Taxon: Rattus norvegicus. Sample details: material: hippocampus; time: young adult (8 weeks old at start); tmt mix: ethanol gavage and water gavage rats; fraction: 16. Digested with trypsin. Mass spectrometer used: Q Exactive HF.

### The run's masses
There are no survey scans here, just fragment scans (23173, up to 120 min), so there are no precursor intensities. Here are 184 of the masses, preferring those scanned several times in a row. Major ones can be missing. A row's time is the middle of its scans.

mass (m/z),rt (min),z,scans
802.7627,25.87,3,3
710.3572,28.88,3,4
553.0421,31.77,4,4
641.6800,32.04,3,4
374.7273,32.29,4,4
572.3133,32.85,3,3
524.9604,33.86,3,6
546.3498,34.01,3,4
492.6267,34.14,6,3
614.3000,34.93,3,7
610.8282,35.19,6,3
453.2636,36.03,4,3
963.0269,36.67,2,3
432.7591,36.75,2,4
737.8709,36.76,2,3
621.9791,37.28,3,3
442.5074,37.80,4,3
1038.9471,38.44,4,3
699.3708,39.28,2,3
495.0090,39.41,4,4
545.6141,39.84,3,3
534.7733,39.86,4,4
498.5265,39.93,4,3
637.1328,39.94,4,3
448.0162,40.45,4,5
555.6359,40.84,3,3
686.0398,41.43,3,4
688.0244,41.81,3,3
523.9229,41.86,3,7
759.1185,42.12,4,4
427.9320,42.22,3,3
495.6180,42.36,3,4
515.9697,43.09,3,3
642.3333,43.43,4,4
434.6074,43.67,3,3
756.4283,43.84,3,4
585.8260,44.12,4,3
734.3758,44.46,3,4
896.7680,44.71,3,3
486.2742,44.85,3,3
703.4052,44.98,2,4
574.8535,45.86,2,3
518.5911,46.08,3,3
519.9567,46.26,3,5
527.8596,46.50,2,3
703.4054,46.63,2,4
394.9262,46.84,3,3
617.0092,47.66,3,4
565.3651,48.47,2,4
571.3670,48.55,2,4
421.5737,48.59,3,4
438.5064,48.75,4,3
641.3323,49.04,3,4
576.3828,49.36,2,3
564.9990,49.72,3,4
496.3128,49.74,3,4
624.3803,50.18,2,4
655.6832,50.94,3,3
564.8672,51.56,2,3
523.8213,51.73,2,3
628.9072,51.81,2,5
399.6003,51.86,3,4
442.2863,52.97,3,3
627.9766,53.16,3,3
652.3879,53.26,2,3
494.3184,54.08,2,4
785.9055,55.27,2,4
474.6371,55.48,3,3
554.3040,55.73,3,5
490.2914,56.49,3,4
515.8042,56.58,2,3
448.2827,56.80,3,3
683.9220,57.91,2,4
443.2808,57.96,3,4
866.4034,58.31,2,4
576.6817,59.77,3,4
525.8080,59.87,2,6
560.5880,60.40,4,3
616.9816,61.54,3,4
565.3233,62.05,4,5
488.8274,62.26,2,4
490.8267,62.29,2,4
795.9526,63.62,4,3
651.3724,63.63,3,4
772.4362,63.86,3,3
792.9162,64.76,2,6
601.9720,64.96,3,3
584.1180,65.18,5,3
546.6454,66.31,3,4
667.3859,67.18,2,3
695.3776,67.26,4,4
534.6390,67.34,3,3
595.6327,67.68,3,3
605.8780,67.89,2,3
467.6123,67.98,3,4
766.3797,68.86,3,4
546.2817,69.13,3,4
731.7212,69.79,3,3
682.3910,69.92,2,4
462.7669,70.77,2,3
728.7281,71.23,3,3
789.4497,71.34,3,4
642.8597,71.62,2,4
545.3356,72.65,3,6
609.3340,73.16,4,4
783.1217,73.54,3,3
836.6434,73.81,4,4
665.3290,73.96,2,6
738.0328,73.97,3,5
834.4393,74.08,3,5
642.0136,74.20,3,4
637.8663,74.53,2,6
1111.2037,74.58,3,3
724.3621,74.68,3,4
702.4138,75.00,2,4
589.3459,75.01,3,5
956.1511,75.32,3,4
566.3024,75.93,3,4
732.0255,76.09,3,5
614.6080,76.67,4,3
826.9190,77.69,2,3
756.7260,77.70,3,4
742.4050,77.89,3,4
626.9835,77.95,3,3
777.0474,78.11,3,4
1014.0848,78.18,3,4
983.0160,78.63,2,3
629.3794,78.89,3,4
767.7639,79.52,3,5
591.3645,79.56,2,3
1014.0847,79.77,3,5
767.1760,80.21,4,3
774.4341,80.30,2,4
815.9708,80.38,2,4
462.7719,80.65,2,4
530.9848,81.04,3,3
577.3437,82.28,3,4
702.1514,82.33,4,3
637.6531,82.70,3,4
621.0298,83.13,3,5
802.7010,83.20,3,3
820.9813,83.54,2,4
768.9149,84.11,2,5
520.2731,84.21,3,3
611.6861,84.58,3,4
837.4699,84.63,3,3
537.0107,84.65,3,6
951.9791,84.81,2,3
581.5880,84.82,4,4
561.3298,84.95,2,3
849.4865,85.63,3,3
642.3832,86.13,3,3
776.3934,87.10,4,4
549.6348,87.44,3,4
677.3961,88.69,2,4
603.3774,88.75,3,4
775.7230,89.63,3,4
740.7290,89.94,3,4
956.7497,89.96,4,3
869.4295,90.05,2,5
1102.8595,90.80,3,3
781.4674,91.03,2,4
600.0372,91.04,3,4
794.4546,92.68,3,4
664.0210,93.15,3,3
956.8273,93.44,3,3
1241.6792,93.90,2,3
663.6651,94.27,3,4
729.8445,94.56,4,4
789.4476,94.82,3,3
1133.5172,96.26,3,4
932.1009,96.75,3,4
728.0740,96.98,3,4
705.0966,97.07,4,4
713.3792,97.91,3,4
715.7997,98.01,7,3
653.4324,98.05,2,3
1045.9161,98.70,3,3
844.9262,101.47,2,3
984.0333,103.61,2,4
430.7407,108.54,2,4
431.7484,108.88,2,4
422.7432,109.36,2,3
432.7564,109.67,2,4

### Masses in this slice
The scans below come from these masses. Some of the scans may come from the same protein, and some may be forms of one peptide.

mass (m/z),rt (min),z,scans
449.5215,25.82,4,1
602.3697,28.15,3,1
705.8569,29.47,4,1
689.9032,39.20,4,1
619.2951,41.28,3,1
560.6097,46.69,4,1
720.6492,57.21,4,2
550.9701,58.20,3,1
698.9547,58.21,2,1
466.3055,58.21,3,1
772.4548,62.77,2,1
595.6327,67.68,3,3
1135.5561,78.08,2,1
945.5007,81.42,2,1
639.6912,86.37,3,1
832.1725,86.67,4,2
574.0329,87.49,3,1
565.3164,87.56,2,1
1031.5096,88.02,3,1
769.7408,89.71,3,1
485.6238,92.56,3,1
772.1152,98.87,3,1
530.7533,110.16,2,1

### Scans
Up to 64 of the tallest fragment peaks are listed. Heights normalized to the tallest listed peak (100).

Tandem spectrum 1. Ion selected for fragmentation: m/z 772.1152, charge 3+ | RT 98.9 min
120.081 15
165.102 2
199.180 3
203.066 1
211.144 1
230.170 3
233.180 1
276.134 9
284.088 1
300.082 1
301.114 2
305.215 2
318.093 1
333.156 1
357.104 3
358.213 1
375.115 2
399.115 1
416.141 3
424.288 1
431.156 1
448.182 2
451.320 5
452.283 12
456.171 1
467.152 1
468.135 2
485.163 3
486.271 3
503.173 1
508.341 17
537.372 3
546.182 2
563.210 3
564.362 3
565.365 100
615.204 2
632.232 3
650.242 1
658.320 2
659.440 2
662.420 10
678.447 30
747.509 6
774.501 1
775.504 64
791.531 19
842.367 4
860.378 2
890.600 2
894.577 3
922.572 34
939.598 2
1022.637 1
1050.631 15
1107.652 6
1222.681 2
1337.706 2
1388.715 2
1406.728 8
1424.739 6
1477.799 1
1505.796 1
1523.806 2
Ion assignments:
120.081: F immonium
203.066: internal DS
211.144: internal IP
276.134: internal FQ
300.082: internal DDS-18
301.114: internal QGD
305.215: tag ion
318.093: internal DDS
333.156: internal FQG
358.213: internal PIF
375.115: internal GDDS
416.141: internal QGDD
424.288: a1
448.182: internal FQGD
451.320: y1
452.283: b1
486.271: internal PIFQ
508.341: y2
537.372: a2
565.365: b2
658.320: internal PIFQGD
662.420: b3
678.447: y4
747.509: a4
774.501: y5-17
775.504: b4
791.531: y5
890.600: y6
894.577: a5
922.572: b5
1022.637: a6
1050.631: b6
1107.652: b7
1222.681: b8
1337.706: b9
1406.728: b10-18
1424.739: b10
1505.796: b11-18
1523.806: b11
Match: (+304.21)-FIPIFQGDDSVIIGGK(+304.21) [firm]
From: Kinesin heavy chain isoform 5A (Kif5a, Q6QLM7)

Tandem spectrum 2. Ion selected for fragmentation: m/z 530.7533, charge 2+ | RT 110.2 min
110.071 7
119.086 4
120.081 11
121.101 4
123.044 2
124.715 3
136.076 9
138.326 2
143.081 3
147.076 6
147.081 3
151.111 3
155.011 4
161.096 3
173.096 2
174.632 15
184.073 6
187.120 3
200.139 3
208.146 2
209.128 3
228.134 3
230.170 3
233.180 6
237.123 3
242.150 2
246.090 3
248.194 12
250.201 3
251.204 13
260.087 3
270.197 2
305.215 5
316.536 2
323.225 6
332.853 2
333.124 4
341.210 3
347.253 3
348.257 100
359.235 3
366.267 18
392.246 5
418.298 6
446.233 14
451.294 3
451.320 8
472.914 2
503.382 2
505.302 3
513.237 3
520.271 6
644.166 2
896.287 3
Ion assignments: no assignments
Match: no reliable match

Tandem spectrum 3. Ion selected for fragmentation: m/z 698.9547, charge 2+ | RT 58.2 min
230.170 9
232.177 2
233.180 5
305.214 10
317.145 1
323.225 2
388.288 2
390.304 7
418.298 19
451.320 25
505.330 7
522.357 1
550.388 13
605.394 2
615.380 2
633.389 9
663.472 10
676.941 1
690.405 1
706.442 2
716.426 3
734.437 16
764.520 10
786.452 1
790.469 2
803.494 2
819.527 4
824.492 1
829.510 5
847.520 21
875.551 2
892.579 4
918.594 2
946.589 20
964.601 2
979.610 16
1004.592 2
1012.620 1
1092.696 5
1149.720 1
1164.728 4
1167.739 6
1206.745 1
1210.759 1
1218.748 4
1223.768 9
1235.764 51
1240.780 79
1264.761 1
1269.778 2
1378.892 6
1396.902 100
Ion assignments:
305.214: tag ion
317.145: internal SQT
390.304: a1
418.298: b1
451.320: y1
505.330: b2
550.388: y2
605.394: a3
615.380: b3-18
633.389: b3
663.472: y3
706.442: a4
716.426: b4-18
734.437: b4
764.520: y4
819.527: a5
829.510: b5-18
847.520: b5
875.551: y5-17
892.579: y5
918.594: a6
946.589: b6
979.610: y6
1396.902: prec
Match: (+304.21)-LSQTLVK(+304.21) [firm]
From: Centrosomal protein 170B (Cep170b, D4A1G8)

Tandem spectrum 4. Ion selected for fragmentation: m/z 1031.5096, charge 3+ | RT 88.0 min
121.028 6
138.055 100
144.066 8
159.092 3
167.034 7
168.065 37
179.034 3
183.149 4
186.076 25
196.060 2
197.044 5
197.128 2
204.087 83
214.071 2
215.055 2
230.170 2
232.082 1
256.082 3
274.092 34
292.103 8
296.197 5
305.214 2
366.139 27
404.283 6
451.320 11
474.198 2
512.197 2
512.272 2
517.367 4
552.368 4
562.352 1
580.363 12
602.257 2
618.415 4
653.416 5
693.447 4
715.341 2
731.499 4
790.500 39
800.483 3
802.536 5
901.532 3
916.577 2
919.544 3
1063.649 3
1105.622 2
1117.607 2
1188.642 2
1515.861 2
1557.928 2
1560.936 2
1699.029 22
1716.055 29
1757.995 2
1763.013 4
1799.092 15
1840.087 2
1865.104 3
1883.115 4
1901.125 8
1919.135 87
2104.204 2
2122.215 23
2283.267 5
Ion assignments: no assignments
Match: unidentified

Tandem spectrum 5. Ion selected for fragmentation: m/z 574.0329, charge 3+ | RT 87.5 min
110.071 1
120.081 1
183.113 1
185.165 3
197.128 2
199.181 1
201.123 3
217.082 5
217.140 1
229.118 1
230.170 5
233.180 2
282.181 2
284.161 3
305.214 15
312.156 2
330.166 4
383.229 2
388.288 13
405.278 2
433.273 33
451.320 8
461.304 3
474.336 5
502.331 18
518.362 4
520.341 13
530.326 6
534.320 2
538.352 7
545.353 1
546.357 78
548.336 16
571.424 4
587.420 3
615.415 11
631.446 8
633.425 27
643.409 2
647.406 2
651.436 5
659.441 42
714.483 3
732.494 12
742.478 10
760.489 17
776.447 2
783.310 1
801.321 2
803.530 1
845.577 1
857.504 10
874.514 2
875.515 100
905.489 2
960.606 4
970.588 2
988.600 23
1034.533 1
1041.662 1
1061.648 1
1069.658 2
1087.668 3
Ion assignments:
183.113: internal IS(-18.01)
201.123: internal DL-28
217.082: internal TD
229.118: internal DL
282.181: internal VIS(-18.01)
305.214: tag ion
312.156: internal ITD-18
330.166: internal ITD
405.278: a1
433.273: b1
451.320: y1
502.331: y2-18
518.362: a2
520.341: y2
546.357: b2
615.415: y3-18
631.446: a3
633.425: y3
659.441: b3
714.483: y4-18
732.494: y4
742.478: b4-18
760.489: b4
845.577: y5
857.504: b5-18
875.515: b5
960.606: y6
970.588: b6-18
988.600: b6
1061.648: y7
1069.658: b7-18
1087.668: b7
Match: (+304.21)-QLITDLVIS(-18.01)K(+304.21) [good]
From: Synapsin-2 (Syn2, Q63537)

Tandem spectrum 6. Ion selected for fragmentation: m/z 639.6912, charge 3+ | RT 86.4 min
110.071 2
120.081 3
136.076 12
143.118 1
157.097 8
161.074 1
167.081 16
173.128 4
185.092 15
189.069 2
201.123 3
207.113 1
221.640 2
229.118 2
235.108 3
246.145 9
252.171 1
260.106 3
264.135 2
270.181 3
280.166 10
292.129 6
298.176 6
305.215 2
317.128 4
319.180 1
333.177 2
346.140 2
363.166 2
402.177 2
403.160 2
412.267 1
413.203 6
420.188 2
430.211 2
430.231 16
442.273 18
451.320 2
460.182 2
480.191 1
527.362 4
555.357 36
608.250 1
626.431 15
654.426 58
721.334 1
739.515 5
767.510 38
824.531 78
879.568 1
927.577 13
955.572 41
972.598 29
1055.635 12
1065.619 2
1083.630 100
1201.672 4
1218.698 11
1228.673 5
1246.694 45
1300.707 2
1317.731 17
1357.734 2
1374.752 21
Ion assignments:
110.071: H immonium
136.076: Y immonium
157.097: internal PS-28
161.074: internal GM-28
167.081: internal PS-18
173.128: internal SI-28
185.092: internal PS
189.069: internal GM
201.123: internal SI
207.113: internal YA-28
221.640: b1^2
229.118: y2-17
235.108: internal YA
246.145: y2
260.106: internal MQ
264.135: internal QY-28
270.181: internal VIG
280.166: internal LPS-18
292.129: internal QY
298.176: internal LPS
305.215: tag ion
317.128: internal GMQ
333.177: y3
363.166: internal QYA
413.203: y4-17
420.188: internal QYAG
430.211: internal IGMQ
430.231: y4
442.273: b1
480.191: internal GMQY
527.362: a2
555.357: b2
626.431: a3
654.426: b3
739.515: a4
767.510: b4
824.531: b5
927.577: a6
955.572: b6
1055.635: a7
1065.619: b7-18
1083.630: b7
1218.698: a8
1228.673: b8-18
1246.694: b8
1300.707: b9-17
1317.731: b9
1357.734: b10-17
1374.752: b10
Match: (+304.21)-HLVIGMQYAGLPSIN [firm]
From: Synapsin-2 (Syn2, Q63537)

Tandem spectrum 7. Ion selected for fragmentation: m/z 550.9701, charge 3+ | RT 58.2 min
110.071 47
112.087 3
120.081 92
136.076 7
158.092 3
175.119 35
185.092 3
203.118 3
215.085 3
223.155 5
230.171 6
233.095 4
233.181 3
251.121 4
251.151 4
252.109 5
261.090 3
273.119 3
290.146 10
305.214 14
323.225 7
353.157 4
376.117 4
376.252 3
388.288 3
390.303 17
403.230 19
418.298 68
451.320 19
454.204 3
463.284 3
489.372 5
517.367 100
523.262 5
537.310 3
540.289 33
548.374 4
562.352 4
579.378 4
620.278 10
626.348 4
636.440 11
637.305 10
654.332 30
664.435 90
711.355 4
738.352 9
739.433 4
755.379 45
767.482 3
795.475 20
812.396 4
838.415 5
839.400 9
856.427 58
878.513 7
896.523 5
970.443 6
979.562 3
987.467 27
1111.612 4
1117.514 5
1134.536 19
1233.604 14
Ion assignments:
110.071: H immonium
112.087: R-17 immonium
120.081: F immonium
158.092: y1-17
175.119: y1
215.085: internal MT-18
223.155: internal HI-28
233.095: internal MT
251.151: internal HI
252.109: internal NH
273.119: y2-17
290.146: y2
305.214: tag ion
353.157: internal TNH
390.303: a1
403.230: y3
418.298: b1
454.204: internal TTNH
489.372: a2
517.367: b2
523.262: y4-17
540.289: y4
636.440: a3
637.305: y5-17
654.332: y5
664.435: b3
738.352: y6-17
755.379: y6
767.482: a4
795.475: b4
838.415: y7-18
839.400: y7-17
856.427: y7
878.513: b5-18
896.523: b5
970.443: y8-17
979.562: b6-18
987.467: y8
1111.612: b7
1117.514: y9-17
1134.536: y9
1233.604: y10
Match: (+304.21)-IVFMTTNHIDR [firm]
From: Mitochondrial chaperone BCS1 (Bcs1l, A6JVV4)

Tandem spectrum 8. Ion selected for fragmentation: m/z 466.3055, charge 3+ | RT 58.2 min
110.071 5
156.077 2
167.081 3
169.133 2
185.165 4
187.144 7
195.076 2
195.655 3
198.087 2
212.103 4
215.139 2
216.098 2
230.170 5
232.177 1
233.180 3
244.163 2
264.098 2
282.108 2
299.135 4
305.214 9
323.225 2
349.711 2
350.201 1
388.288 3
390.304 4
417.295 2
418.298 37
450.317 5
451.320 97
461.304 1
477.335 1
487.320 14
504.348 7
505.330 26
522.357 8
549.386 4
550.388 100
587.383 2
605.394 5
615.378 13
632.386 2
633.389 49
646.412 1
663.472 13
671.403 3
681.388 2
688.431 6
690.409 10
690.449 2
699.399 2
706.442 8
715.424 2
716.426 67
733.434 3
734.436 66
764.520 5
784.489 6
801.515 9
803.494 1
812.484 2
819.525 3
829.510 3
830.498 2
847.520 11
Same neutral mass as scan 3, in a different charge state and at about the same time. Recurring here: that scan's b2, b3, b4, b5, y1, y2, y3 and y4.
Ion assignments:
187.144: internal TL-28
198.087: internal SQ-18
215.139: internal TL
216.098: internal SQ
305.214: tag ion
390.304: a1
418.298: b1
451.320: y1
477.335: a2
487.320: b2-18
505.330: b2
550.388: y2
605.394: a3
615.378: b3-18
633.389: b3
663.472: y3
706.442: a4
716.426: b4-18
734.436: b4
764.520: y4
819.525: a5
829.510: b5-18
830.498: b5-17
847.520: b5
Match: (+304.21)-LSQTLVK(+304.21) [firm]
From: Centrosomal protein 170B (Cep170b, D4A1G8)

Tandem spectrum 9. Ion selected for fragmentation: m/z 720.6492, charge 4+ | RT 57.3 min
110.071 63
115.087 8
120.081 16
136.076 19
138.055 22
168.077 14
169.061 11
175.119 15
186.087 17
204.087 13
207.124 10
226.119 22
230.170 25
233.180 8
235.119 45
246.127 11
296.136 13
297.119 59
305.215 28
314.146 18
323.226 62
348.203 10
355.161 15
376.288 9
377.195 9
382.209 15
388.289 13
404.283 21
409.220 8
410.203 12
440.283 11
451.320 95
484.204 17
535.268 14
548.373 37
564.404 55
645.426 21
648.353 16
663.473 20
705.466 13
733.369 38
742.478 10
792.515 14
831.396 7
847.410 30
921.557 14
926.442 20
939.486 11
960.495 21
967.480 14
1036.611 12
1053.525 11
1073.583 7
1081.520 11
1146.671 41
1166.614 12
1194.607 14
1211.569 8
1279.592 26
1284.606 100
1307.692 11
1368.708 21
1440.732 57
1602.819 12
Ion assignments:
110.071: H immonium
305.215: tag ion
348.203: internal PHL
355.161: internal PQE
451.320: y1
484.204: internal PQEE
564.404: y2
663.473: y3
792.515: y4
921.557: y5
1146.671: y7
1368.708: b10-18
1602.819: b12-18
Match: (+304.21)-QGQIINPSEDPHLPQEEVLK(+304.21) [good]
From: 2-oxoisovalerate dehydrogenase subunit alpha, mitochondrial (Bckdha, P11960)

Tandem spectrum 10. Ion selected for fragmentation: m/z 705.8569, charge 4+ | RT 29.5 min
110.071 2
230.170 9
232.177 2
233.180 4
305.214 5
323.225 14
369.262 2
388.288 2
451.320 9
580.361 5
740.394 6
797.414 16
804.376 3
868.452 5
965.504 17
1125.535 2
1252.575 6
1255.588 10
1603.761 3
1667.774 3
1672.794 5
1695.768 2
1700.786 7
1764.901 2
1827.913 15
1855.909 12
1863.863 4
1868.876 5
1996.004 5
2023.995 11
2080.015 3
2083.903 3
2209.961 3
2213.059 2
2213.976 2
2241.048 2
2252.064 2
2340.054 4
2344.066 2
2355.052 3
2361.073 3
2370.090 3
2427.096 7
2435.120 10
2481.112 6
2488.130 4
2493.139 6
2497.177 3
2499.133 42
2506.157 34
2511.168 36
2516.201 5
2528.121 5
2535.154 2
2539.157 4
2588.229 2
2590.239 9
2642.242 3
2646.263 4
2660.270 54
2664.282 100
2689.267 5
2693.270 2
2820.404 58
Ion assignments: no assignments
Match: none found

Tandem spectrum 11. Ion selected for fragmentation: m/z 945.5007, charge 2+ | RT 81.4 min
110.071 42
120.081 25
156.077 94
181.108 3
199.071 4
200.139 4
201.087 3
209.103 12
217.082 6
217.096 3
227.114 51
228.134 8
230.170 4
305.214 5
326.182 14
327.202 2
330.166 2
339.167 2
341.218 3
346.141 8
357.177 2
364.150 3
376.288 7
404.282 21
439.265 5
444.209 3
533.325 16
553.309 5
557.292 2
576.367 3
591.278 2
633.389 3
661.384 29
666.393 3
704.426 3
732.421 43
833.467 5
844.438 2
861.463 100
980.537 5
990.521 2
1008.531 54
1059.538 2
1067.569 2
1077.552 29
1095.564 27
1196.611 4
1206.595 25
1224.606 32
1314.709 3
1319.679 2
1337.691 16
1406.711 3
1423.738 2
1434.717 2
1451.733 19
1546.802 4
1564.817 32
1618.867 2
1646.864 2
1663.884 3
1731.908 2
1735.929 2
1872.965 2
Ion assignments:
110.071: H immonium
120.081: F immonium
156.077: y1
199.071: internal SE-18
200.139: internal LN-28
201.087: internal AE
209.103: y2-18
217.082: internal SE
227.114: y2
228.134: internal LN
305.214: tag ion
326.182: y3
327.202: internal NLV
330.166: internal SEL
339.167: internal ELN-18
341.218: internal LNL
346.141: internal EFS-18
357.177: internal ELN
364.150: internal EFS
376.288: a1
404.282: b1
439.265: y4
444.209: internal SELN
533.325: b2
553.309: y5
633.389: a3
661.384: b3
666.393: y6
704.426: a4
732.421: b4
833.467: a5
844.438: b5-17
861.463: b5
980.537: a6
990.521: b6-18
1008.531: b6
1067.569: a7
1077.552: b7-18
1095.564: b7
1196.611: a8
1206.595: b8-18
1224.606: b8
1319.679: b9-18
1337.691: b9
1423.738: a10
1434.717: b10-17
1451.733: b10
1546.802: b11-18
1564.817: b11
1646.864: b12-17
1663.884: b12
Match: (+304.21)-VEQAEFSELNLVAH [firm]
From: Synapsin-2 (Syn2, Q63537)

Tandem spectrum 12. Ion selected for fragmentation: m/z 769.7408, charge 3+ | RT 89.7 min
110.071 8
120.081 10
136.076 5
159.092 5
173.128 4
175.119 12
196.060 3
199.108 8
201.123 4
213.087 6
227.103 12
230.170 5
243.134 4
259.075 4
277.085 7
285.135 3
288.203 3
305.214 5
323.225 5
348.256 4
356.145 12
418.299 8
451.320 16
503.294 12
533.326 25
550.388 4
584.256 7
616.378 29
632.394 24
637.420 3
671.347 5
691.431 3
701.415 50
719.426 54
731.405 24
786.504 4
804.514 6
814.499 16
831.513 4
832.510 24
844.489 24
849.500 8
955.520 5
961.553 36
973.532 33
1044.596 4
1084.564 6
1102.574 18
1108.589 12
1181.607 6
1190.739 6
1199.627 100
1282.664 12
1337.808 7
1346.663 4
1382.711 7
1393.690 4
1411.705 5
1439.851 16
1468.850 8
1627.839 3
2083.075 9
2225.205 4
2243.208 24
Ion assignments:
173.128: internal SI-28
175.119: y1
199.108: internal PE-28
201.123: internal SI
227.103: internal PE
243.134: internal IE
259.075: internal EM(+15.99)-18
277.085: internal EM(+15.99)
288.203: y2
305.214: tag ion
356.145: internal PEE
418.299: b1
503.294: y4
533.326: b2
584.256: internal PEELD
616.378: y5
632.394: b3
691.431: a4
701.415: b4-18
719.426: b4
731.405: y6
804.514: a5
814.499: b5-18
832.510: b5
844.489: y7
955.520: y8-18
961.553: b6
973.532: y8
1044.596: b7-64
1084.564: y9-18
1102.574: y9
1108.589: b7
1181.607: y10-18
1199.627: y10
1282.664: y11-64
1346.663: y11
1411.705: y12-64
1627.839: b12-64
Match: (+304.21)-LDVSIEM(+15.99)PEELDISQLR [firm]
From: Ubiquitin carboxyl-terminal hydrolase (Usp5, A6ILL7)

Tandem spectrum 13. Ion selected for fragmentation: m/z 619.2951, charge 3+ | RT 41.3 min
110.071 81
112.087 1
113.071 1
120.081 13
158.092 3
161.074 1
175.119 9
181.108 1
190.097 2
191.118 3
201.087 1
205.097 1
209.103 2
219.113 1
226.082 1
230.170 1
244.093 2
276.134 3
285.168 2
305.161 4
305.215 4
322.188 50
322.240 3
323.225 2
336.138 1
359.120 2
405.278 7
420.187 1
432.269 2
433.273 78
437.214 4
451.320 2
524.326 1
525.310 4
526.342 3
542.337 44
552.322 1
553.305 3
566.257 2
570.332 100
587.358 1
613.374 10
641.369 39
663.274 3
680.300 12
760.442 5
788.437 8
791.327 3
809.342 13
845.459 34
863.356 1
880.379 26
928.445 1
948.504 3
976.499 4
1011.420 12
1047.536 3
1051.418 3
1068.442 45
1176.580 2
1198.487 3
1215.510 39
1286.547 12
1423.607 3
Ion assignments:
110.071: H immonium
112.087: R-17 immonium
120.081: F immonium
158.092: y1-17
175.119: y1
181.108: internal HA-28
201.087: internal AE
205.097: internal FG
209.103: internal HA
219.113: y3^2
226.082: internal EN-18
244.093: internal EN
276.134: internal AFG
305.161: y2-17
305.215: tag ion
322.188: y2
336.138: internal FGM
359.120: internal NED
405.278: a1
420.187: y3-17
433.273: b1
437.214: y3
542.337: a2
552.322: b2-18
553.305: b2-17
566.257: y4
570.332: b2
613.374: a3
641.369: b3
663.274: y5-17
680.300: y5
760.442: a4
788.437: b4
791.327: y6-18
809.342: y6
845.459: b5
863.356: y7-17
880.379: y7
928.445: prec^2
948.504: a6
976.499: b6
1011.420: y8
1047.536: b7
1051.418: y9-17
1068.442: y9
1176.580: b8
1198.487: y10-17
1215.510: y10
1286.547: y11
1423.607: y12
Match: (+304.21)-QHAFGMAENEDFR [firm]
From: Synapsin-2 (Syn2, Q63537)

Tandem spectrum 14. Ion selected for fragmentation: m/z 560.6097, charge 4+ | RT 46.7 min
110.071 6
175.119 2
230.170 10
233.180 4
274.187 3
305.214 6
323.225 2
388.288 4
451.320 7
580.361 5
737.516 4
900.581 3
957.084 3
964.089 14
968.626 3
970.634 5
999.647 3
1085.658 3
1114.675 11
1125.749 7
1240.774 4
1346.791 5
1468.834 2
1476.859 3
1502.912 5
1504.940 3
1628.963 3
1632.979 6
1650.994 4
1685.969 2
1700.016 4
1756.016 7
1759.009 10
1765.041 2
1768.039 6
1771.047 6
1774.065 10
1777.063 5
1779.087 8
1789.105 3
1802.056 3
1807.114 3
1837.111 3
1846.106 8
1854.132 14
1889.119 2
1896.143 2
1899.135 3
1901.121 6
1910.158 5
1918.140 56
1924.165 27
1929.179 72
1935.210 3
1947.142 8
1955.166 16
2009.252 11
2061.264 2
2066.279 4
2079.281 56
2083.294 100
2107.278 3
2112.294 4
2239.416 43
Ion assignments:
305.214: tag ion
451.320: y1
580.361: y2
737.516: b1
900.581: b2
999.647: b3
1114.675: b4
1125.749: y4
1240.774: y5
1502.912: y7
1789.105: b7
2239.416: prec
Match: (+304.21)-K(+304.21)YVDK(+304.21)LEK(+304.21) [good]
From: Ubiquitin carboxyl-terminal hydrolase (Usp5, A6ILL7)

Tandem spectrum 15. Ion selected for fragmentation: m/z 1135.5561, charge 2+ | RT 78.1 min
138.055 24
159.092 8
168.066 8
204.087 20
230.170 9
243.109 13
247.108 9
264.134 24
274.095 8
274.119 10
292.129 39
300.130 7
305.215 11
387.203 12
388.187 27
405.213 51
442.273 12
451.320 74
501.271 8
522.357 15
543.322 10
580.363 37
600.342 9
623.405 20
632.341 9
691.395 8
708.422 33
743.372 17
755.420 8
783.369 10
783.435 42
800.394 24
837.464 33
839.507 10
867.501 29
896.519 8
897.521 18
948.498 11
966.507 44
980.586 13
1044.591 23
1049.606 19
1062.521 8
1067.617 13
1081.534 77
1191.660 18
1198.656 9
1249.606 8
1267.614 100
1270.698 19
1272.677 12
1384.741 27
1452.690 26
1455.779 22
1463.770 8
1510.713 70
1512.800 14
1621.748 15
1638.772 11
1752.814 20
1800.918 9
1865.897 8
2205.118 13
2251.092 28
Ion assignments:
159.092: W immonium
243.109: internal NQ
264.134: a2
274.119: b2-18
292.129: b2
300.130: internal NQG
305.215: tag ion
387.203: b3-18
388.187: b3-17
405.213: b3
451.320: y1
501.271: b4-17
580.363: y2
632.341: b5
691.395: y3-17
708.422: y3
743.372: b6-17
800.394: b7-17
837.464: y4
948.498: y5-18
966.507: y5
1062.521: y14-18^2
1081.534: y6
1249.606: y7-18
1267.614: y7
1510.713: y9
1621.748: y10-17
1638.772: y10
1752.814: y11
1865.897: y12
Match: QYLLNQGWWDEEQEK(+304.21) [firm]
From: 2-oxoisovalerate dehydrogenase subunit alpha, mitochondrial (Bckdha, P11960)

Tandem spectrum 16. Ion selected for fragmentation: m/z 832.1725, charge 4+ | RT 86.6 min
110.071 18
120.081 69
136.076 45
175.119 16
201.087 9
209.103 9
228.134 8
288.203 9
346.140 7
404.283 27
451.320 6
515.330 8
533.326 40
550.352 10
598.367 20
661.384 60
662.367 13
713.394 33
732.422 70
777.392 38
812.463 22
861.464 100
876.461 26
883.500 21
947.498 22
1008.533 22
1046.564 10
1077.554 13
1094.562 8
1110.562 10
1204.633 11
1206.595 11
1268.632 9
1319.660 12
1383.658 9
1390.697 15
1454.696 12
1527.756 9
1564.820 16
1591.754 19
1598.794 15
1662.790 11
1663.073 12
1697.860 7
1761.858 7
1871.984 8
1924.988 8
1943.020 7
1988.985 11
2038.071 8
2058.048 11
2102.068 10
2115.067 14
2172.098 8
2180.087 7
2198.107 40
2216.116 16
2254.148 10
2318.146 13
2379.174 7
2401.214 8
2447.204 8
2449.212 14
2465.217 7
Compared with scan 11, the neutral mass is about 1435.67 Da heavier. Shared peaks include that scan's b1, b2, b3, b4, b5, b6 and b11. Shifted by that mass: that scan's y1 to 1591.754 (y14 here), y2 to 1662.790 (y15 here), y3 to 1761.858 (y16 here), y5 to 1988.985 (y18 here), y6 to 2102.068 (y19 here).
Ion assignments:
110.071: H immonium
120.081: F immonium
136.076: Y immonium
175.119: y1
201.087: internal AE
209.103: internal AH
228.134: internal LN
288.203: y2
404.283: b1
515.330: y4
533.326: b2
598.367: y5-64
661.384: b3
662.367: y5
713.394: y6-64
732.422: b4
777.392: y6
812.463: y7-64
861.464: b5
876.461: y7
883.500: y8-64
947.498: y8
1008.533: b6
1046.564: y9-64
1077.554: b7-18
1110.562: y9
1204.633: y11-64
1206.595: b8-18
1268.632: y11
1319.660: y12-64
1383.658: y12
1390.697: y13-64
1454.696: y13
1527.756: y14-64
1564.820: b11
1591.754: y14
1598.794: y15-64
1662.790: y15
1697.860: y16-64
1761.858: y16
1871.984: b14
1924.988: y18-64
1943.020: b15
1988.985: y18
2038.071: y19-64
2058.048: b16
2102.068: y19
2115.067: b17
2198.107: b18-18
2216.116: b18
2254.148: y21-64
2318.146: y21
2379.174: b19
2401.214: y22-64
2447.204: y22-18
2465.217: y22
Match: (+304.21)-VEQAEFSELNLVAHADGTYAVDM(+15.99)QVLR [firm]
From: Synapsin-2 (Syn2, Q63537)

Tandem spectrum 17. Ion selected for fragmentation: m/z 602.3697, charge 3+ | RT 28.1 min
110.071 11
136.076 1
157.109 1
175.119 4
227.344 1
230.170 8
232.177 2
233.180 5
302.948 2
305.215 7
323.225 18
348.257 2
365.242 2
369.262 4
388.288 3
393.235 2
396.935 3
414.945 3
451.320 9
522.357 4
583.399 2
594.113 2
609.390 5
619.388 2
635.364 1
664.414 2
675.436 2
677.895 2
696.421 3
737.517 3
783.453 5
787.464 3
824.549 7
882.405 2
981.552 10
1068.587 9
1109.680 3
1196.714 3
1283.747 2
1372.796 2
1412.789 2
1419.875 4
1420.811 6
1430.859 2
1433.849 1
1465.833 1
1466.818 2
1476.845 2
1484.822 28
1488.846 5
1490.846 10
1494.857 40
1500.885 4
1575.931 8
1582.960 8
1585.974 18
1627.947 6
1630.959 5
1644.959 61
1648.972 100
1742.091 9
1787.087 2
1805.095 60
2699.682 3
Ion assignments:
305.215: tag ion
369.262: b1^2
451.320: y1
522.357: y2
609.390: y3
677.895: b8^2
696.421: y4
737.517: b1
783.453: y5
824.549: b2
981.552: y7
1068.587: y8
1109.680: b5
1196.714: b6
1283.747: b7
1805.095: prec
Match: (+304.21)-K(+304.21)SPTSSSAK(+304.21) [good]
From: Surfeit 6 (Surf6, Q5BJZ4)

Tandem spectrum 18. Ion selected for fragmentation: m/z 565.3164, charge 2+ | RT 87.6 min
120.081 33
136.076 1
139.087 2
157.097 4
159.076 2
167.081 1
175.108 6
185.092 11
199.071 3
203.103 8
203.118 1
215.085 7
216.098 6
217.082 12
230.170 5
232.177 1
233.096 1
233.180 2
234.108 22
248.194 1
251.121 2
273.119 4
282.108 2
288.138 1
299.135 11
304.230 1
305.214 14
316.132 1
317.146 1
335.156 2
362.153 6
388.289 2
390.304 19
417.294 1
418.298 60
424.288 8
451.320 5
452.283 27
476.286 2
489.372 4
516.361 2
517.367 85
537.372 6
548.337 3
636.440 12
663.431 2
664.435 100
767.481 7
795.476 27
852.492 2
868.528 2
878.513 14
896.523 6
Against scan 7, the neutral mass is about 521.27 Da lighter. Recurring here: scan 7's b1, b2, b3, b4 and b5. Shifted by that mass: scan 7's y6 to 234.108 (y2 here), y7 to 335.156 (y3 here).
Ion assignments:
120.081: F immonium
175.108: internal TT-28
185.092: internal TT-18
203.103: internal TT
215.085: internal MT-18
216.098: y2-18
217.082: y2-17
233.096: internal MT
234.108: y2
305.214: tag ion
317.146: y3-18
335.156: y3
390.304: a1
418.298: b1
489.372: a2
517.367: b2
636.440: a3
664.435: b3
767.481: a4
795.476: b4
868.528: a5
878.513: b5-18
896.523: b5
Match: (+304.21)-IVFMTTN [good] or (+304.21)-LVFMTTN [speculative]
These differ only by I and L, which have the same mass.
From: Mitochondrial chaperone BCS1 (Bcs1l, A6JVV4)

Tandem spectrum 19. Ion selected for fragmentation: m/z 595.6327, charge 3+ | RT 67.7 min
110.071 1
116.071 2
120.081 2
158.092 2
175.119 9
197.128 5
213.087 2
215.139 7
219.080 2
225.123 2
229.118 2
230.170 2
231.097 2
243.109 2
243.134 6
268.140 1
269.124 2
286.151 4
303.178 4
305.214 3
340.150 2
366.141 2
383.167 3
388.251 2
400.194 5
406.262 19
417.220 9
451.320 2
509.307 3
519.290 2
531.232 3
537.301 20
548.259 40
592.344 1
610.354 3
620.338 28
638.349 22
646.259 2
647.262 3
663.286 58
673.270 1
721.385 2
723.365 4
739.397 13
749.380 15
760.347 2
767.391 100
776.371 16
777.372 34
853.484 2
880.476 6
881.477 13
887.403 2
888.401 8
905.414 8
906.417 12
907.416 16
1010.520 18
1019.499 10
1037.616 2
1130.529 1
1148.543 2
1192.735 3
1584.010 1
Ion assignments:
158.092: y1-17
175.119: y1
213.087: internal TE-18
215.139: internal EL-28
225.123: internal EL-18
229.118: internal ID
231.097: internal TE
243.109: internal NQ
243.134: internal EL
286.151: y2-17
303.178: y2
305.214: tag ion
400.194: y3-17
406.262: b1
417.220: y3
509.307: a2
519.290: b2-18
531.232: y4-17
537.301: b2
548.259: y4
610.354: a3
620.338: b3-18
638.349: b3
646.259: y5-17
663.286: y5
739.397: a4
749.380: b4-18
767.391: b4
776.371: y6
880.476: b5
887.403: y7-18
905.414: y7
Match: (+304.21)-TMTELEIDMNQR [firm]
From: Ubiquitin carboxyl-terminal hydrolase (Usp5, A6ILL7)

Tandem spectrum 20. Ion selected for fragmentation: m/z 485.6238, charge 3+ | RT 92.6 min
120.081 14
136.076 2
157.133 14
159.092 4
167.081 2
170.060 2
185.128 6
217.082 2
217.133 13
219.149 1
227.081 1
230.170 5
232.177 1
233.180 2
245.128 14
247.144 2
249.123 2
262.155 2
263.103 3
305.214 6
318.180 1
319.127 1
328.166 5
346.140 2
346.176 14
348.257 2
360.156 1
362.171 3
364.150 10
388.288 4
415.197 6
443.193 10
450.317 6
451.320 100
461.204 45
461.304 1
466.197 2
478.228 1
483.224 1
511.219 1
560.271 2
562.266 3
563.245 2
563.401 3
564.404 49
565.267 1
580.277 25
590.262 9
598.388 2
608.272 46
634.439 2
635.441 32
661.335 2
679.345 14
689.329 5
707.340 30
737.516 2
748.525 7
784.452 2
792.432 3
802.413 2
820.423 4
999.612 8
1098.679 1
Ion assignments:
120.081: F immonium
157.133: internal LA-28
185.128: internal LA
217.082: internal TD
217.133: a2
219.149: internal FV-28
245.128: b2
247.144: internal FV
249.123: internal FT
263.103: internal DF
305.214: tag ion
318.180: a3
328.166: b3-18
346.140: internal FTD-18
346.176: b3
362.171: internal DFV
364.150: internal FTD
443.193: b4-18
451.320: y1
461.204: b4
511.219: internal FTDF
564.404: y2
580.277: a5
590.262: b5-18
608.272: b5
635.441: y3
679.345: a6
689.329: b6-18
707.340: b6
748.525: y4
792.432: a7
802.413: b7-18
820.423: b7
Match: PFTDFVLALK(+304.21) [firm]
From: Mitochondrial chaperone BCS1 (Bcs1l, A6JVV4)

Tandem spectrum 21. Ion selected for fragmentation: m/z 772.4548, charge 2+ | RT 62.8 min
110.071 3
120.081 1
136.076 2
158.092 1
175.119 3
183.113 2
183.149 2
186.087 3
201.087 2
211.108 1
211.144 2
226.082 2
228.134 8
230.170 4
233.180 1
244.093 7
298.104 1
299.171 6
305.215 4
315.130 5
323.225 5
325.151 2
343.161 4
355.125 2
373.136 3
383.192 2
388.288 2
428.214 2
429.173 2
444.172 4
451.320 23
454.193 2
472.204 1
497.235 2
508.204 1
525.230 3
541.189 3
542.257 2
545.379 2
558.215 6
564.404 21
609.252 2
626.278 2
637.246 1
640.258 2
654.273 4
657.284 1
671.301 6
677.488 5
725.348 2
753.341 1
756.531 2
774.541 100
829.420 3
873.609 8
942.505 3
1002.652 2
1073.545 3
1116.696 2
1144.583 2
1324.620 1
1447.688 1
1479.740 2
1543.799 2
Ion assignments:
158.092: internal NA-28
183.149: internal PI-28
186.087: internal NA
201.087: internal AE
211.108: b2-17
211.144: internal PI
226.082: internal EN-18
228.134: b2
244.093: internal EN
299.171: b3
305.215: tag ion
315.130: internal NAE
325.151: internal NEV-18
343.161: internal NEV
355.125: internal ENE-18
373.136: internal ENE
428.214: b4
429.173: internal NAEN
444.172: internal AENE
451.320: y1
472.204: internal ENEV
525.230: b5-17
542.257: b5
564.404: y2
654.273: b6-17
671.301: b6
677.488: y3
753.341: b7-17
756.531: y4-18
774.541: y4
873.609: y5
1002.652: y6
1116.696: y7
Match: INAENEVPILK(+304.21) [firm]
From: Centrosomal protein 170B (Cep170b, D4A1G8)

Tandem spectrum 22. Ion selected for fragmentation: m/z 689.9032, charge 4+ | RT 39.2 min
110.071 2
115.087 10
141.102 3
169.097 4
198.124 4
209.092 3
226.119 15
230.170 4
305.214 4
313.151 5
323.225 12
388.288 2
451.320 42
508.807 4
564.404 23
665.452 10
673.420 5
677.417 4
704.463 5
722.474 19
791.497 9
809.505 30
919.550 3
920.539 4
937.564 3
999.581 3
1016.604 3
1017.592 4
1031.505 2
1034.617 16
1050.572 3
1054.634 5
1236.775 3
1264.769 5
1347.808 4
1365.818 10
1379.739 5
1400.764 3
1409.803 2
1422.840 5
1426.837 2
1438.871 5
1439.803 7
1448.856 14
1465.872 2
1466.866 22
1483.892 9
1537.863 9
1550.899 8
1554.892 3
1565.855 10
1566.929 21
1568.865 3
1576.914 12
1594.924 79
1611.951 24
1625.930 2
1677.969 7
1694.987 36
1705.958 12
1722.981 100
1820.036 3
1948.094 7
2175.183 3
Ion assignments:
198.124: internal PQ-28
226.119: internal PQ
305.214: tag ion
313.151: internal SPQ
451.320: y1
508.807: y7-18^2
564.404: y2
665.452: y3
673.420: b4
704.463: y4-18
722.474: y4
791.497: y5-18
809.505: y5
919.550: y6-18
920.539: y6-17
937.564: y6
1016.604: y7-18
1017.592: y7-17
1034.617: y7
1054.634: b7
1236.775: a9
1264.769: b9
1347.808: b10-18
1365.818: b10
1438.871: a11
1448.856: b11-18
1466.866: b11
1566.929: a12
1576.914: b12-18
1594.924: b12
1694.987: a13
1705.958: b13-17
1722.981: b13
1820.036: b14
1948.094: b15
2175.183: b18-18
Match: (+304.21)-PALSPQRPLTTQQPQSGTLK(+304.21) [firm]
From: Synapsin-2 (Syn2, Q63537)

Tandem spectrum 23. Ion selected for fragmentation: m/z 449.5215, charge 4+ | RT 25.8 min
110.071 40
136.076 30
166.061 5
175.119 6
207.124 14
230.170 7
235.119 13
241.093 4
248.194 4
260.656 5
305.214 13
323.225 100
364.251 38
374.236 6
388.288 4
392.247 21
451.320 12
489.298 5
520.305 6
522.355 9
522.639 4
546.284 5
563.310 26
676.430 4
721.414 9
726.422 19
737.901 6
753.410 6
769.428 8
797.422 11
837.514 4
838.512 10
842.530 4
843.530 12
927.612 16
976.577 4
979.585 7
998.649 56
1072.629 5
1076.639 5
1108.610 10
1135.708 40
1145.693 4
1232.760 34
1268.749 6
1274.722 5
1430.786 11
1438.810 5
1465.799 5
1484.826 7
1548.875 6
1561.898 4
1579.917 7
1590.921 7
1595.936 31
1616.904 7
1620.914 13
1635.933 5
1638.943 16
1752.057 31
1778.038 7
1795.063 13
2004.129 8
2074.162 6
Ion assignments: no assignments
Match: no confident match

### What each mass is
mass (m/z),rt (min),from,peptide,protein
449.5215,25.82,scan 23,unknown,-
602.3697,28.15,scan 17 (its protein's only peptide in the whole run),(+304.21)-K(+304.21)SPTSSSAK(+304.21),Surf6 (rests on one peptide)
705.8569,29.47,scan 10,unknown,-
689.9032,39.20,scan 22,(+304.21)-PALSPQRPLTTQQPQSGTLK(+304.21),Syn2
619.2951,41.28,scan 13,(+304.21)-QHAFGMAENEDFR,Syn2
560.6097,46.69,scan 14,(+304.21)-K(+304.21)YVDK(+304.21)LEK(+304.21),Usp5
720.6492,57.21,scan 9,(+304.21)-QGQIINPSEDPHLPQEEVLK(+304.21),Bckdha
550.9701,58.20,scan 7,(+304.21)-IVFMTTNHIDR,Bcs1l
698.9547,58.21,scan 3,(+304.21)-LSQTLVK(+304.21),Cep170b
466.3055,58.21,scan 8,(+304.21)-LSQTLVK(+304.21),Cep170b
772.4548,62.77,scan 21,INAENEVPILK(+304.21),Cep170b
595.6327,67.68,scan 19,(+304.21)-TMTELEIDMNQR,Usp5
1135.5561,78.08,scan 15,QYLLNQGWWDEEQEK(+304.21),Bckdha
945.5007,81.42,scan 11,(+304.21)-VEQAEFSELNLVAH,Syn2
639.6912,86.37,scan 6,(+304.21)-HLVIGMQYAGLPSIN,Syn2
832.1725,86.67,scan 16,(+304.21)-VEQAEFSELNLVAHADGTYAVDM(+15.99)QVLR,Syn2
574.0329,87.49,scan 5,(+304.21)-QLITDLVIS(-18.01)K(+304.21),Syn2
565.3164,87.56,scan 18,(+304.21)-IVFMTTN,Bcs1l
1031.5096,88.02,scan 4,unknown,-
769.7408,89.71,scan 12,(+304.21)-LDVSIEM(+15.99)PEELDISQLR,Usp5
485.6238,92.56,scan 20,PFTDFVLALK(+304.21),Bcs1l
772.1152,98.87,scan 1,(+304.21)-FIPIFQGDDSVIIGGK(+304.21),Kif5a
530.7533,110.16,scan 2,unknown,-

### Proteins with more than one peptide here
- Scans 3, 8 and 21: 2 peptides of Centrosomal protein 170B (Cep170b, D4A1G8). These scans cover residues 1314-1320 and 1462-1472 of its 1575 residues.
- Scans 5, 6, 11, 13, 16 and 22: 6 peptides of Synapsin-2 (Syn2, Q63537). These scans cover residues 144-170, 188-215, 405-414 and 423-442 of its 586 residues.
- Scans 7, 18 and 20: 3 peptides of Mitochondrial chaperone BCS1 (Bcs1l, A6JVV4). These scans cover residues 2-11 and 326-336 of its 418 residues.
- Scans 9 and 15: 2 peptides of 2-oxoisovalerate dehydrogenase subunit alpha, mitochondrial (Bckdha, P11960). These scans cover residues 81-100 and 362-376 of its 441 residues.
- Scans 12, 14 and 19: 3 peptides of Ubiquitin carboxyl-terminal hydrolase (Usp5, A6ILL7). These scans cover residues 292-303, 353-360 and 587-603 of its 858 residues.